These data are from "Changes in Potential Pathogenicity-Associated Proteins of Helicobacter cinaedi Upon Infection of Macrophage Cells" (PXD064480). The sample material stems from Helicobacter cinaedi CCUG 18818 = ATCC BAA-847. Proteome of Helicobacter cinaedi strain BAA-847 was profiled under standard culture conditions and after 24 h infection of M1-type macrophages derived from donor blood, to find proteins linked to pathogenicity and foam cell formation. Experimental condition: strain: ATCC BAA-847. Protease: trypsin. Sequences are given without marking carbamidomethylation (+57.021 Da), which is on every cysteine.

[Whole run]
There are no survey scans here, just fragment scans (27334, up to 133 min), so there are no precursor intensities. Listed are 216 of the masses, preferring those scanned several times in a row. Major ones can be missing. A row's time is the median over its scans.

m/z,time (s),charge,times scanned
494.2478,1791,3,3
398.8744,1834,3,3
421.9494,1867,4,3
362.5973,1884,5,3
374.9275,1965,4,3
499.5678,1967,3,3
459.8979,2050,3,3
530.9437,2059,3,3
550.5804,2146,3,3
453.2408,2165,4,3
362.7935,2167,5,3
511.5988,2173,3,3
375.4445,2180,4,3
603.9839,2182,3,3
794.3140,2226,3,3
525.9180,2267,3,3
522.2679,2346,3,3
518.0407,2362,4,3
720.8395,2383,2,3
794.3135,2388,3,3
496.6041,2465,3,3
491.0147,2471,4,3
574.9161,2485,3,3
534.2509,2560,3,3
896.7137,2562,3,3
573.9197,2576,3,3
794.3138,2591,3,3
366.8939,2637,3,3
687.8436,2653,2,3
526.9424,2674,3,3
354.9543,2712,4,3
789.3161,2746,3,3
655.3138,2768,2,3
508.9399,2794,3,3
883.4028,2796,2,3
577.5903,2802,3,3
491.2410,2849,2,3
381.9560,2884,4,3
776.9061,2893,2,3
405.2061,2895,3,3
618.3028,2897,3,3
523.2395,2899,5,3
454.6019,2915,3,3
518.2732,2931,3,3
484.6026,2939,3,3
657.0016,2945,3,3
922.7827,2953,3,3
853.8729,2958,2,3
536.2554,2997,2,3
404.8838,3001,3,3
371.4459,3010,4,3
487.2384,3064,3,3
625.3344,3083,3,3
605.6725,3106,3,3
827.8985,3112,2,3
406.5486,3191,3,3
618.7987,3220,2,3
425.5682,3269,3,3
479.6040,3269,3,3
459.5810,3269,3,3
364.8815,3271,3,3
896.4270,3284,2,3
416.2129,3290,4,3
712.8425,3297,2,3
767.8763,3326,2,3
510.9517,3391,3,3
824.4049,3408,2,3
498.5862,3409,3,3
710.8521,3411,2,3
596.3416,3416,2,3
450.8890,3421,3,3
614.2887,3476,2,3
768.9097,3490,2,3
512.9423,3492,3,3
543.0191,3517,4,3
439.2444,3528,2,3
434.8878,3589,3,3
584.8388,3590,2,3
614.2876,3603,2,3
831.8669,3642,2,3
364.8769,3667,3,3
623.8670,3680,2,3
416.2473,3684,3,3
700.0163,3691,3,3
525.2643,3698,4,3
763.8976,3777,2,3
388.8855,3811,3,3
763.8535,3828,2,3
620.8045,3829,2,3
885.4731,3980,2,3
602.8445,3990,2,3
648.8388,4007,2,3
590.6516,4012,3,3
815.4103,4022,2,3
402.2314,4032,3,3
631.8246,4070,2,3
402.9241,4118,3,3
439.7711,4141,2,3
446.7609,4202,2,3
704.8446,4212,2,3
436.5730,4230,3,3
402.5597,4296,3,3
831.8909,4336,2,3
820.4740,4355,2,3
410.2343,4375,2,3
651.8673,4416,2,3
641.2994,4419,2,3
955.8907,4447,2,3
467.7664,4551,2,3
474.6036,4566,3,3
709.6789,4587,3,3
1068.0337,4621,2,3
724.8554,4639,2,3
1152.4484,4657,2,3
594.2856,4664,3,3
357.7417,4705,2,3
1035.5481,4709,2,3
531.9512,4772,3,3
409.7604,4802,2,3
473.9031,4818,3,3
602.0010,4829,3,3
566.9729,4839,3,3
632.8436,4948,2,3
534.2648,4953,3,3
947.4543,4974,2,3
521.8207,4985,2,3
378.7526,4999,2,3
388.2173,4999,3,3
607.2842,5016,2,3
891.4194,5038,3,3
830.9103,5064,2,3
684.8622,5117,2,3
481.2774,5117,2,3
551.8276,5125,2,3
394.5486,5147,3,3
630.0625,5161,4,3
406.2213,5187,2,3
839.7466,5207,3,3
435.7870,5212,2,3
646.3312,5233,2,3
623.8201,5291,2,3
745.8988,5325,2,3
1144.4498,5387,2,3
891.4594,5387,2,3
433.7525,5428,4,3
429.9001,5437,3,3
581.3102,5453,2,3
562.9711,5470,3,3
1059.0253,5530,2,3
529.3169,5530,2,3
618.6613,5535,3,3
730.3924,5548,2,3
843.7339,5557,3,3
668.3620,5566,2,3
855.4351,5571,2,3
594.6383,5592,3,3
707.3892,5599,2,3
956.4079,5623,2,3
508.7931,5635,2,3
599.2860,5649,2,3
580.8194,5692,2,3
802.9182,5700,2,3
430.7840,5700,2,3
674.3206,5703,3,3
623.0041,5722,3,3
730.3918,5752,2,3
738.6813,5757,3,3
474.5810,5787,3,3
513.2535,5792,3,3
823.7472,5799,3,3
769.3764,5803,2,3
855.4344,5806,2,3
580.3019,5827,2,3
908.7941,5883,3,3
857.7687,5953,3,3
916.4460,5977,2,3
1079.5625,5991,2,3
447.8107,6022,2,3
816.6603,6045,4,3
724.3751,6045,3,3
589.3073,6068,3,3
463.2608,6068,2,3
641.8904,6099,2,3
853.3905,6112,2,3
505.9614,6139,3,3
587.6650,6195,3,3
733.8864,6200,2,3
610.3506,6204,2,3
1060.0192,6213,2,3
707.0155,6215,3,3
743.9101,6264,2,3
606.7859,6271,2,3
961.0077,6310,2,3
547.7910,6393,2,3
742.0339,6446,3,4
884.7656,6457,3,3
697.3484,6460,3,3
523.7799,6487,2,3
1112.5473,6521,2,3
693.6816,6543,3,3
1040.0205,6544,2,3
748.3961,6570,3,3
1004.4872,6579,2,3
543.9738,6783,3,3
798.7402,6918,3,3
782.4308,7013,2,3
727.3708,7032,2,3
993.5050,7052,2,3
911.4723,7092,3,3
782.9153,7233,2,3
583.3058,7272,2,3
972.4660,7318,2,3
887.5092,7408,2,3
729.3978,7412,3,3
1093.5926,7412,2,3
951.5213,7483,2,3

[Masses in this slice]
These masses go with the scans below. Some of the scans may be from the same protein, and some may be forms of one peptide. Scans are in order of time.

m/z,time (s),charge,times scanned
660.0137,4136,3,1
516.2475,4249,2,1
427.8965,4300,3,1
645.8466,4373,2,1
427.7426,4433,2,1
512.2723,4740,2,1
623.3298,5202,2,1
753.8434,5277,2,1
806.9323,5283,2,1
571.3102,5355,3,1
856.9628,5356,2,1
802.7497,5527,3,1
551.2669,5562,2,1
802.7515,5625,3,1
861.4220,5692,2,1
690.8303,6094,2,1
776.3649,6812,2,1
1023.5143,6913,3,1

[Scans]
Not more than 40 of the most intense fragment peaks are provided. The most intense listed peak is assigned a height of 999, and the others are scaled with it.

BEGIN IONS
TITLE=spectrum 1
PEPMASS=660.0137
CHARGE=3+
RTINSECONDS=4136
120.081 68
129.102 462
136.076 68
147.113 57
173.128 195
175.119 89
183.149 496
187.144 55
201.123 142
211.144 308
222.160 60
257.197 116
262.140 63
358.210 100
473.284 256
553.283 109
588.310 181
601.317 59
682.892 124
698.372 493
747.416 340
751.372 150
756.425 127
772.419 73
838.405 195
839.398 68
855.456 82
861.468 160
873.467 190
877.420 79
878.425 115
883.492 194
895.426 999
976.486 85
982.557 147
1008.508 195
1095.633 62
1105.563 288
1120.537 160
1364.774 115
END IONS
Best hit: KKEGDLTTPIGSYDLNAR
Match confidence: 99%
Identified fragments: 129.102 is b2 2+; 136.076 is imm. Y; 175.119 is y1; 183.149 is internal PI-CO; 211.144 is internal PI; 257.197 is b2; 473.284 is y4; 553.283 is y10 2+; 588.310 is y5; 751.372 is y6; 772.419 is b7; 838.405 is y7; 855.456 is b8-H2O; 873.467 is b8; 877.420 is y8-H2O; 895.426 is y8; 1008.508 is y9; 1105.563 is y10

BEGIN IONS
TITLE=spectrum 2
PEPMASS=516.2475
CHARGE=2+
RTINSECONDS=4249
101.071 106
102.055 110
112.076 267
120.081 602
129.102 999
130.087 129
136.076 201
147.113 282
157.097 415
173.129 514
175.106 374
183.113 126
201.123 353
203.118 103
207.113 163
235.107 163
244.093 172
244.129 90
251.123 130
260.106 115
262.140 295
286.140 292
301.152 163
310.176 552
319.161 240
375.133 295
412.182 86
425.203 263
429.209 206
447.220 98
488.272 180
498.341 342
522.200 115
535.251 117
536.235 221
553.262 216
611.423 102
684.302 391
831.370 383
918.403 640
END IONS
Best hit: ISFMQDYK
Match confidence: 99%
Identified fragments: 101.071 is imm. Q; 120.081 is imm. F; 129.102 is y1-H2O; 130.087 is y1-NH3; 136.076 is imm. Y; 147.113 is y1; 173.129 is a2; 183.113 is b2-H2O; 201.123 is b2; 207.113 is internal SF-CO; 235.107 is internal SF; 244.093 is internal QD; 260.106 is internal MQ; 310.176 is y2; 375.133 is internal MQD; 425.203 is y3; 522.200 is internal FMQD; 535.251 is y4-H2O; 536.235 is y4-NH3; 553.262 is y4; 684.302 is y5; 831.370 is y6; 918.403 is y7

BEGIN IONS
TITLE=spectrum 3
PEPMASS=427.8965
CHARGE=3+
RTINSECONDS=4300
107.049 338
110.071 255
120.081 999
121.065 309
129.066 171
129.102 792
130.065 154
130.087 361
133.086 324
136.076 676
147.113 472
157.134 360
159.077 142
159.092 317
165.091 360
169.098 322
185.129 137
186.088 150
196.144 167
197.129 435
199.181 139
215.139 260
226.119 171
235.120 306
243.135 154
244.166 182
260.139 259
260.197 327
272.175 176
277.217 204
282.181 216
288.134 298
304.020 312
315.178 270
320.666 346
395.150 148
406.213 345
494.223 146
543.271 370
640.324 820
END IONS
Best hit: QLTWLPHCVK
Match confidence: 90%
Identified fragments: 110.071 is imm. H; 129.102 is y1-H2O; 130.087 is y1-NH3; 147.113 is y1; 159.092 is imm. W; 320.666 is y5 2+; 395.150 is internal PHC; 406.213 is y3; 543.271 is y4; 640.324 is y5

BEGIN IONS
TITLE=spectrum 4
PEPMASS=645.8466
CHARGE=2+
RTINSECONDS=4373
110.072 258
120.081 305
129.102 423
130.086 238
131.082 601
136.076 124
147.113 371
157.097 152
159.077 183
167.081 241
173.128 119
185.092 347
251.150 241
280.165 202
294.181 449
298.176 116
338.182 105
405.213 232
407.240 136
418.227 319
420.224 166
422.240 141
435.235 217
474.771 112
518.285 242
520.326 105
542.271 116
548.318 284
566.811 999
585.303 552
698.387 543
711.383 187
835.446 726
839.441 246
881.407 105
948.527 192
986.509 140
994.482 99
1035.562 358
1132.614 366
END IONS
Best hit: SAPSLHLYQFK
Match confidence: 99%
Identified fragments: 110.072 is imm. H; 120.081 is imm. F; 129.102 is y1-H2O; 130.086 is y1-NH3; 131.082 is a2; 136.076 is imm. Y; 147.113 is y1; 157.097 is internal PS-CO; 159.077 is b2; 167.081 is internal PS-H2O; 185.092 is internal PS; 251.150 is internal LH; 280.165 is internal PSL-H2O; 294.181 is y2; 298.176 is internal PSL; 338.182 is internal SLH; 405.213 is y3-NH3; 418.227 is y6 2+; 422.240 is y3; 435.235 is internal PSLH; 474.771 is y7 2+; 518.285 is y8 2+; 542.271 is internal HLYQ; 548.318 is internal PSLHL; 566.811 is y9 2+; 585.303 is y4; 698.387 is y5; 711.383 is internal PSLHLY; 835.446 is y6; 948.527 is y7; 1035.562 is y8; 1132.614 is y9

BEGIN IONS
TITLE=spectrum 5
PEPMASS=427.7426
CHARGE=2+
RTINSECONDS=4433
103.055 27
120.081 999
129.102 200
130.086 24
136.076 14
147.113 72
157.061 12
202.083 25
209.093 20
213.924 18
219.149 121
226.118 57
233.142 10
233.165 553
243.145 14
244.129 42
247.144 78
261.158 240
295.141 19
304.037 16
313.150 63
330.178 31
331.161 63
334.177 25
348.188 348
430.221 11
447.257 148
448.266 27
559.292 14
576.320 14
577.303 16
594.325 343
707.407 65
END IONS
Best hit: FLFVSNK
Match confidence: 99%
Identified fragments: 120.081 is imm. F; 129.102 is y1-H2O; 130.086 is y1-NH3; 147.113 is y1; 202.083 is internal SN; 219.149 is internal FV-CO; 233.165 is a2; 243.145 is b2-H2O; 244.129 is y2-NH3; 247.144 is internal FV; 261.158 is b2; 330.178 is y3-H2O; 331.161 is y3-NH3; 334.177 is internal FVS; 348.188 is y3; 430.221 is y4-NH3; 447.257 is y4; 576.320 is b5-H2O; 577.303 is y5-NH3; 594.325 is b5; 707.407 is y6

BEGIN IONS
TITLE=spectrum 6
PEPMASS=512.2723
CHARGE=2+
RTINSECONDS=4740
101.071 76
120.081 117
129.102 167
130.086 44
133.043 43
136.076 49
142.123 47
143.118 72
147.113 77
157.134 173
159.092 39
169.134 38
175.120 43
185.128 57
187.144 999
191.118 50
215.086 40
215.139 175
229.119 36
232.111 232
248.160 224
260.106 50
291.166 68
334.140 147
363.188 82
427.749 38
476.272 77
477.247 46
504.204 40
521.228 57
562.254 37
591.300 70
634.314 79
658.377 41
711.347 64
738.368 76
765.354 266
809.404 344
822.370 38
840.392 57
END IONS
Best hit: TIAFDLDTK
Match confidence: 99%
Identified fragments: 120.081 is imm. F; 129.102 is y1-H2O; 130.086 is y1-NH3; 147.113 is y1; 157.134 is internal IA-CO; 185.128 is internal IA; 187.144 is a2; 215.139 is b2; 229.119 is internal DL; 248.160 is y2; 334.140 is internal AFD; 363.188 is y3; 476.272 is y4; 591.300 is y5; 738.368 is y6; 809.404 is y7

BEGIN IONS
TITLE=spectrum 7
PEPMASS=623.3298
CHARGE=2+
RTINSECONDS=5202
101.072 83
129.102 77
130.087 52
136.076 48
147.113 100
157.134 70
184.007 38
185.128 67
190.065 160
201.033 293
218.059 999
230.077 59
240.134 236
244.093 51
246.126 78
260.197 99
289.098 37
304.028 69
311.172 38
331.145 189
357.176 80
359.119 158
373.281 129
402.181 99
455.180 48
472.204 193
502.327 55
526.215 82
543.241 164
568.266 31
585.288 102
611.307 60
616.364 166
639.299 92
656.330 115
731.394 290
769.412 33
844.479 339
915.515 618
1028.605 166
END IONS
Best hit: GCIAIDNELLK
Match confidence: 99%
Identified fragments: 129.102 is y1-H2O; 130.087 is y1-NH3; 147.113 is y1; 157.134 is internal IA-CO; 185.128 is internal IA; 190.065 is a2; 218.059 is b2; 230.077 is internal DN; 244.093 is internal NE; 260.197 is y2; 331.145 is b3; 357.176 is internal NEL; 359.119 is internal DNE; 373.281 is y3; 402.181 is b4; 472.204 is internal IDNE; 502.327 is y4; 616.364 is y5; 731.394 is y6; 844.479 is y7; 915.515 is y8; 1028.605 is y9

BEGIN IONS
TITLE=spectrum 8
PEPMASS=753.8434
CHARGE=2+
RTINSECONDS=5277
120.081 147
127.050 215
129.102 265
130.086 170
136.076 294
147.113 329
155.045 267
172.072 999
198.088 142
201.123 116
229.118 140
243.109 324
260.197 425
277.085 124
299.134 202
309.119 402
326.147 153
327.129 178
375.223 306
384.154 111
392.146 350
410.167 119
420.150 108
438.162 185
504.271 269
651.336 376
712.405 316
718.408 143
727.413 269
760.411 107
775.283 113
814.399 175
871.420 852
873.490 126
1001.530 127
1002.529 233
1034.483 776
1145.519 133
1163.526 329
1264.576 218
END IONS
Best hit: GNATEYGYFEDLK
Match confidence: 99%
Identified fragments: 120.081 is imm. F; 129.102 is y1-H2O; 130.086 is y1-NH3; 136.076 is imm. Y; 147.113 is y1; 155.045 is b2-NH3; 172.072 is b2; 201.123 is internal DL-CO; 229.118 is internal DL; 243.109 is b3; 260.197 is y2; 326.147 is b4-H2O; 327.129 is b4-NH3; 375.223 is y3; 384.154 is internal YGY; 392.146 is internal FED; 504.271 is y4; 651.336 is y5; 814.399 is y6; 871.420 is y7; 1034.483 is y8; 1145.519 is y9-H2O; 1163.526 is y9; 1264.576 is y10

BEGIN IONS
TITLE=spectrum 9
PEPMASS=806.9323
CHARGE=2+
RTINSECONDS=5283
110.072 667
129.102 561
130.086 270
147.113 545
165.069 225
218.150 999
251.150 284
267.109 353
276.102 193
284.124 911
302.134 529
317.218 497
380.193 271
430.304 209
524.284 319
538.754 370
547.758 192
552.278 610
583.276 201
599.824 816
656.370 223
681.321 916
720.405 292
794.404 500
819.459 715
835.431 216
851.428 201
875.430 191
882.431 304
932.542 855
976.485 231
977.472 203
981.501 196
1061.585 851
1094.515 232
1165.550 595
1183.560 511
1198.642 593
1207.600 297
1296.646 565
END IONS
Best hit: DSVLHELGSSSALVAK
Match confidence: 99%
Identified fragments: 110.072 is imm. H; 129.102 is y1-H2O; 130.086 is y1-NH3; 147.113 is y1; 218.150 is y2; 251.150 is internal LH; 267.109 is internal HE; 284.124 is b3-H2O; 302.134 is b3; 317.218 is y3; 380.193 is internal LHE; 430.304 is y4; 524.284 is a5; 547.758 is b11-H2O 2+; 552.278 is b5; 583.276 is b12-H2O 2+; 599.824 is y12 2+; 656.370 is y13 2+; 681.321 is b6; 794.404 is b7; 819.459 is y9; 851.428 is b8; 932.542 is y10; 1061.585 is y11; 1094.515 is b11-H2O; 1165.550 is b12-H2O; 1183.560 is b12; 1198.642 is y12; 1296.646 is b13

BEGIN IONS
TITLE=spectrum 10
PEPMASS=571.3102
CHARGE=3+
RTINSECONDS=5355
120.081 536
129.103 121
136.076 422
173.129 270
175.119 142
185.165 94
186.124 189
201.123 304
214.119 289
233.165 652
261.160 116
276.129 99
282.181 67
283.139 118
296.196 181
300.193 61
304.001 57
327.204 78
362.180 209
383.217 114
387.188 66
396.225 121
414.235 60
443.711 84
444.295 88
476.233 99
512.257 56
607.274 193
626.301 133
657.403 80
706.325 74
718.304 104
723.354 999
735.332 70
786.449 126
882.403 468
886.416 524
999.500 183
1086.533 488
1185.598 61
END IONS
Best hit: ISLVNVSIYPNEAHR
Match confidence: 99%
Identified fragments: 136.076 is imm. Y; 173.129 is a2; 175.119 is y1; 186.124 is internal VN-CO; 201.123 is b2; 214.119 is internal VN; 282.181 is internal SLV-H2O; 296.196 is b3-H2O; 300.193 is internal SLV; 327.204 is internal LVN; 362.180 is y6 2+; 383.217 is y3; 414.235 is internal SLVN; 443.711 is y7 2+; 512.257 is y4; 626.301 is y5; 706.325 is y6-NH3; 723.354 is y6; 886.416 is y7; 999.500 is y8; 1086.533 is y9; 1185.598 is y10

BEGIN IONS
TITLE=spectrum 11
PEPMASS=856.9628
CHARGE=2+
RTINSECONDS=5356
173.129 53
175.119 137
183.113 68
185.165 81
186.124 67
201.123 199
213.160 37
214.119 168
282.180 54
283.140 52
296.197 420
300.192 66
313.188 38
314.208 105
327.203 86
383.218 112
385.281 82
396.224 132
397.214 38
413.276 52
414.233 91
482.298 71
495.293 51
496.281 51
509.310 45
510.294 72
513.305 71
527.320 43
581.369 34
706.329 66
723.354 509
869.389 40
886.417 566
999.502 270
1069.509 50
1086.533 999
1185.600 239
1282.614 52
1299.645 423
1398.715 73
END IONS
Best hit: ISLVNVSIYPNEAHR picked at isotope +1
Match confidence: 99%
Identified fragments: 173.129 is a2; 175.119 is y1; 183.113 is b2-H2O; 185.165 is internal LV-CO; 186.124 is internal VN-CO; 201.123 is b2; 213.160 is internal LV; 214.119 is internal VN; 282.180 is internal SLV-H2O; 296.197 is b3-H2O; 300.192 is internal SLV; 313.188 is internal VNV; 314.208 is b3; 327.203 is internal LVN; 383.218 is y3; 385.281 is a4; 413.276 is b4; 414.233 is internal SLVN; 509.310 is b5-H2O; 510.294 is b5-NH3; 527.320 is b5; 706.329 is y6-NH3; 723.354 is y6; 869.389 is y7-NH3; 886.417 is y7; 999.502 is y8; 1069.509 is y9-NH3; 1086.533 is y9; 1185.600 is y10; 1282.614 is y11-NH3; 1299.645 is y11; 1398.715 is y12

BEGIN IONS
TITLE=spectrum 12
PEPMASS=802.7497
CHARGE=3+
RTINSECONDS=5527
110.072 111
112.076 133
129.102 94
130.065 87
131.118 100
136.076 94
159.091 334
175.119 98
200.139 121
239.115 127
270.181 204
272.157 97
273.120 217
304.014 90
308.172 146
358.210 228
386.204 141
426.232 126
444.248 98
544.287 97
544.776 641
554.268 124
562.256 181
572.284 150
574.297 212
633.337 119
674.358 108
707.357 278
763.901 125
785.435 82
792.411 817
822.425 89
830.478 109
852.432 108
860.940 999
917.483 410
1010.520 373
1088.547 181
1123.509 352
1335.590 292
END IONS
Best hit: TGGGIWIHGLPLN(+0.98)GNREELNTR picked at isotope +1
Match confidence: 65%
Identified fragments: 110.072 is imm. H; 159.091 is imm. W; 175.119 is y1; 273.120 is b4; 308.172 is internal IHG; 358.210 is a5; 386.204 is b5; 544.287 is a6; 544.776 is y9 2+; 554.268 is b6-H2O; 572.284 is b6; 707.357 is y12 2+; 763.901 is y13 2+; 792.411 is y14 2+; 822.425 is b8; 852.432 is y15-NH3 2+; 860.940 is y15 2+; 917.483 is y7; 1010.520 is y17 2+; 1088.547 is y9

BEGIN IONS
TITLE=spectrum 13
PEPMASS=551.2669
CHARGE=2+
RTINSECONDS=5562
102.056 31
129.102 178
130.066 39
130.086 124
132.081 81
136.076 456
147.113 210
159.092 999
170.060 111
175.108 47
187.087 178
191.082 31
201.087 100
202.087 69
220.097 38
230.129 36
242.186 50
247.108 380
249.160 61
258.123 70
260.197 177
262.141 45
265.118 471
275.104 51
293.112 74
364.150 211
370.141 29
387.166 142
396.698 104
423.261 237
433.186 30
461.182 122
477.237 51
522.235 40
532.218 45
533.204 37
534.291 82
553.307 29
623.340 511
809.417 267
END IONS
Best hit: EYWAEYLK
Match confidence: 99%
Identified fragments: 102.056 is a1; 129.102 is y1-H2O; 130.086 is y1-NH3; 136.076 is imm. Y; 147.113 is y1; 159.092 is imm. W; 201.087 is internal AE; 230.129 is internal WA-CO; 242.186 is y2-H2O; 258.123 is internal WA; 260.197 is y2; 265.118 is a2; 275.104 is b2-H2O; 293.112 is b2; 364.150 is internal AEY; 387.166 is internal WAE; 396.698 is y6-NH3 2+; 423.261 is y3; 461.182 is b3-H2O; 477.237 is internal AEYL; 532.218 is b4-H2O; 534.291 is y4-H2O; 623.340 is y5; 809.417 is y6

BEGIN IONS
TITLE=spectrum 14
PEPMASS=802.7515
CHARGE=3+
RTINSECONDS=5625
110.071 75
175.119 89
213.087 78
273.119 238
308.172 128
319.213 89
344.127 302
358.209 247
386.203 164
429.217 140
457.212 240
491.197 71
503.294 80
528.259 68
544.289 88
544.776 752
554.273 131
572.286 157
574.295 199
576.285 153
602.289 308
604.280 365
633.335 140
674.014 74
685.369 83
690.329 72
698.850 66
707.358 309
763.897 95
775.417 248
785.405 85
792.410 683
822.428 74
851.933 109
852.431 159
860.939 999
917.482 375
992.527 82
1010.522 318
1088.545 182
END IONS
Best hit: TGGGIWIHGLPLN(+0.98)GNREELNTR picked at isotope +1
Match confidence: 90%
Identified fragments: 110.071 is imm. H; 175.119 is y1; 273.119 is b4; 308.172 is internal IHG; 358.209 is a5; 386.203 is b5; 457.212 is internal GNRE; 503.294 is y4; 544.289 is a6; 544.776 is y9 2+; 554.273 is b6-H2O; 572.286 is b6; 602.289 is y10 2+; 685.369 is b7; 698.850 is y12-NH3 2+; 707.358 is y12 2+; 763.897 is y13 2+; 792.410 is y14 2+; 822.428 is b8; 851.933 is y15-H2O 2+; 852.431 is y15-NH3 2+; 860.939 is y15 2+; 917.482 is y7; 992.527 is b10; 1010.522 is y17 2+; 1088.545 is y9

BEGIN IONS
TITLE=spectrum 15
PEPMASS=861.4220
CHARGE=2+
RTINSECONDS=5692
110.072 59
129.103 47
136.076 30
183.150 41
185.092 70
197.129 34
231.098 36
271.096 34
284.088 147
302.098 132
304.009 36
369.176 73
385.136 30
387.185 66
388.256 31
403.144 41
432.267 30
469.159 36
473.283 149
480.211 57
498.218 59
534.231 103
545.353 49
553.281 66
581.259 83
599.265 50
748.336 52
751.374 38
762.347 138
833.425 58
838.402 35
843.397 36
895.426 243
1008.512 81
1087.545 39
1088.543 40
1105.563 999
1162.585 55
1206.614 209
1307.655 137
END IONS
Relative to scan 1, the neutral mass is about 256.19 Da lighter. The peaks in common include scan 1's y4, y6, y7, y8, y9, y10 and y10 2+.
Best hit: EGDLTTPIGSYDLNAR
Match confidence: 99%
Identified fragments: 136.076 is imm. Y; 284.088 is b3-H2O; 302.098 is b3; 387.185 is internal GDLT; 473.283 is y4; 498.218 is b5-H2O; 553.281 is y10 2+; 599.265 is b6-H2O; 751.374 is y6; 838.402 is y7; 895.426 is y8; 1008.512 is y9; 1087.545 is y10-H2O; 1088.543 is y10-NH3; 1105.563 is y10; 1206.614 is y11; 1307.655 is y12

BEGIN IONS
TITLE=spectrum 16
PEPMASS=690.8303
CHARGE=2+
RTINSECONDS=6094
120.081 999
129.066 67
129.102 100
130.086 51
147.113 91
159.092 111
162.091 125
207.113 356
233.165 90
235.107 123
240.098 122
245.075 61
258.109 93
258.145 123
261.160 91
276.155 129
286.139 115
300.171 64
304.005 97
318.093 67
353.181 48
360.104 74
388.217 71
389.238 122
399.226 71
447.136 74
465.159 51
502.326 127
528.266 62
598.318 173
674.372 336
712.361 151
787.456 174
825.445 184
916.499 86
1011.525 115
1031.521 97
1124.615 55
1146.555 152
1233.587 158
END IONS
Best hit: FSDDELGDLIEK
Match confidence: 99%
Identified fragments: 120.081 is imm. F; 129.102 is y1-H2O; 130.086 is y1-NH3; 147.113 is y1; 207.113 is a2; 235.107 is b2; 245.075 is internal DE; 258.145 is y2-H2O; 276.155 is y2; 286.139 is internal LGD; 318.093 is internal SDD; 360.104 is internal DDE; 389.238 is y3; 399.226 is internal LGDL; 447.136 is internal SDDE; 465.159 is b4; 502.326 is y4; 674.372 is y6; 787.456 is y7; 916.499 is y8; 1031.521 is y9; 1146.555 is y10; 1233.587 is y11

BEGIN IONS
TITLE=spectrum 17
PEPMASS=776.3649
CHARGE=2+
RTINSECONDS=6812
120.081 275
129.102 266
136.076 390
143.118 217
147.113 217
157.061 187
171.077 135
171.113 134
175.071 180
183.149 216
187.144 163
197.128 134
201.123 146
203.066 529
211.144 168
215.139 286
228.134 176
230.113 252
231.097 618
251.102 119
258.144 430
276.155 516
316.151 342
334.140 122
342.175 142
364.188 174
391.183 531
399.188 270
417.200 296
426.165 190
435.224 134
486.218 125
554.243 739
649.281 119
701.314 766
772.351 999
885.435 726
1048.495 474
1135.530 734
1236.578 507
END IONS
Best hit: SDLTSYLAFYDEK
Match confidence: 99%
Identified fragments: 120.081 is imm. F; 129.102 is y1-H2O; 136.076 is imm. Y; 147.113 is y1; 175.071 is a2; 187.144 is internal LT-CO; 197.128 is internal LT-H2O; 203.066 is b2; 215.139 is internal LT; 251.102 is internal SY; 258.144 is y2-H2O; 276.155 is y2; 316.151 is b3; 364.188 is internal SYL; 391.183 is y3; 399.188 is b4-H2O; 417.200 is b4; 426.165 is internal FYD; 435.224 is internal SYLA; 486.218 is b5-H2O; 554.243 is y4; 649.281 is b6-H2O; 701.314 is y5; 772.351 is y6; 885.435 is y7; 1048.495 is y8; 1135.530 is y9; 1236.578 is y10

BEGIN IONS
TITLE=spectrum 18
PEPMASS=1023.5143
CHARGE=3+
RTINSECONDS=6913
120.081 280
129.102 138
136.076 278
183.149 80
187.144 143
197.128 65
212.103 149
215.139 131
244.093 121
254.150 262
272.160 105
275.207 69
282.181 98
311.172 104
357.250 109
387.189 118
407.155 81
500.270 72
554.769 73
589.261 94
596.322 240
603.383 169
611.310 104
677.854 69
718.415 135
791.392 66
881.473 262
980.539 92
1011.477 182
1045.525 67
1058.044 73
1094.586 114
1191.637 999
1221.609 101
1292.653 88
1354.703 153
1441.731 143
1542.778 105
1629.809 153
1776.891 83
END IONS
Best hit: LTGLDQYYGPLAFSTSYPNVYDQSLKK
Match confidence: 99%
Identified fragments: 120.081 is imm. F; 129.102 is y1-H2O; 136.076 is imm. Y; 187.144 is a2; 197.128 is b2-H2O; 212.103 is internal PN; 215.139 is b2; 244.093 is internal DQ; 254.150 is b3-H2O; 272.160 is b3; 275.207 is y2; 282.181 is internal PLA; 311.172 is internal PNV; 387.189 is internal TGLD; 407.155 is internal DQY; 500.270 is b5; 589.261 is internal PNVYD; 596.322 is y10 2+; 603.383 is y5; 677.854 is y11 2+; 718.415 is y6; 791.392 is b7; 881.473 is y7; 980.539 is y8; 1011.477 is b9; 1058.044 is y19 2+; 1094.586 is y9; 1191.637 is y10; 1221.609 is b11; 1292.653 is b12; 1354.703 is y11; 1441.731 is y12; 1542.778 is y13; 1629.809 is y14; 1776.891 is y15

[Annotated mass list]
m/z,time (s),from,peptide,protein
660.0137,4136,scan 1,KKEGDLTTPIGSYDLNAR,Conserved hypothetical secreted protein (A0AAI8QGK2)
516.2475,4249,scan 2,ISFMQDYK,Conserved hypothetical secreted protein (A0AAI8QGK2)
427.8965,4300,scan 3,QLTWLPHCVK,Virulence-associated protein D (VapD) conserved region (A0ABN0BEN4)
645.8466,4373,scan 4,SAPSLHLYQFK,Conserved hypothetical secreted protein (A0AAI8QGK2)
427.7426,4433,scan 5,FLFVSNK,Conserved hypothetical secreted protein (A0AAI8QGK2)
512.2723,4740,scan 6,TIAFDLDTK,Virulence-associated protein D (VapD) conserved region (A0ABN0BEN4)
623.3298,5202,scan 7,GCIAIDNELLK,Conserved hypothetical secreted protein (A0AAI8QGK2)
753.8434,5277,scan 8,GNATEYGYFEDLK,Conserved hypothetical secreted protein (A0AAI8QGK2)
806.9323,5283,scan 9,DSVLHELGSSSALVAK,Conserved hypothetical secreted protein (A0AAI8QGK2)
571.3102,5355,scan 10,ISLVNVSIYPNEAHR,Conserved hypothetical secreted protein (A0AAI8QGK2)
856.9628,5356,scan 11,ISLVNVSIYPNEAHR picked at isotope +1,Conserved hypothetical secreted protein (A0AAI8QGK2)
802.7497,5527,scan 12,TGGGIWIHGLPLN(+0.98)GNREELNTR picked at isotope +1 (uncertain),"Conserved hypothetical secreted protein (A0AAI8QGK2), if the peptide is right"
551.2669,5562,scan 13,EYWAEYLK,Conserved hypothetical secreted protein (A0AAI8QGK2)
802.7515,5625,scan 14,TGGGIWIHGLPLN(+0.98)GNREELNTR picked at isotope +1,Conserved hypothetical secreted protein (A0AAI8QGK2)
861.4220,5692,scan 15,EGDLTTPIGSYDLNAR,Conserved hypothetical secreted protein (A0AAI8QGK2)
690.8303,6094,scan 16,FSDDELGDLIEK,Virulence-associated protein D (VapD) conserved region (A0ABN0BEN4)
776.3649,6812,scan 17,SDLTSYLAFYDEK,Conserved hypothetical secreted protein (A0AAI8QGK2)
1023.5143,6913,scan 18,LTGLDQYYGPLAFSTSYPNVYDQSLKK,Conserved hypothetical secreted protein (A0AAI8QGK2)

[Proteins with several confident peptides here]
- Scans 1, 2, 4, 5, 7, 8, 9, 10, 11, 13, 14, 15, 17 and 18: 13 peptides of Conserved hypothetical secreted protein (HCBAA847_0587, A0AAI8QGK2). These scans cover residues 52-106, 112-189, 234-246, 277-291 and 296-303 of its 335 residues. Scan 12 may belong here too.
- Scans 3, 6 and 16: 3 peptides of Virulence-associated protein D (VapD) conserved region (HCCG_02056, A0ABN0BEN4). These scans cover residues 22-30, 71-82 and 86-95 of its 138 residues.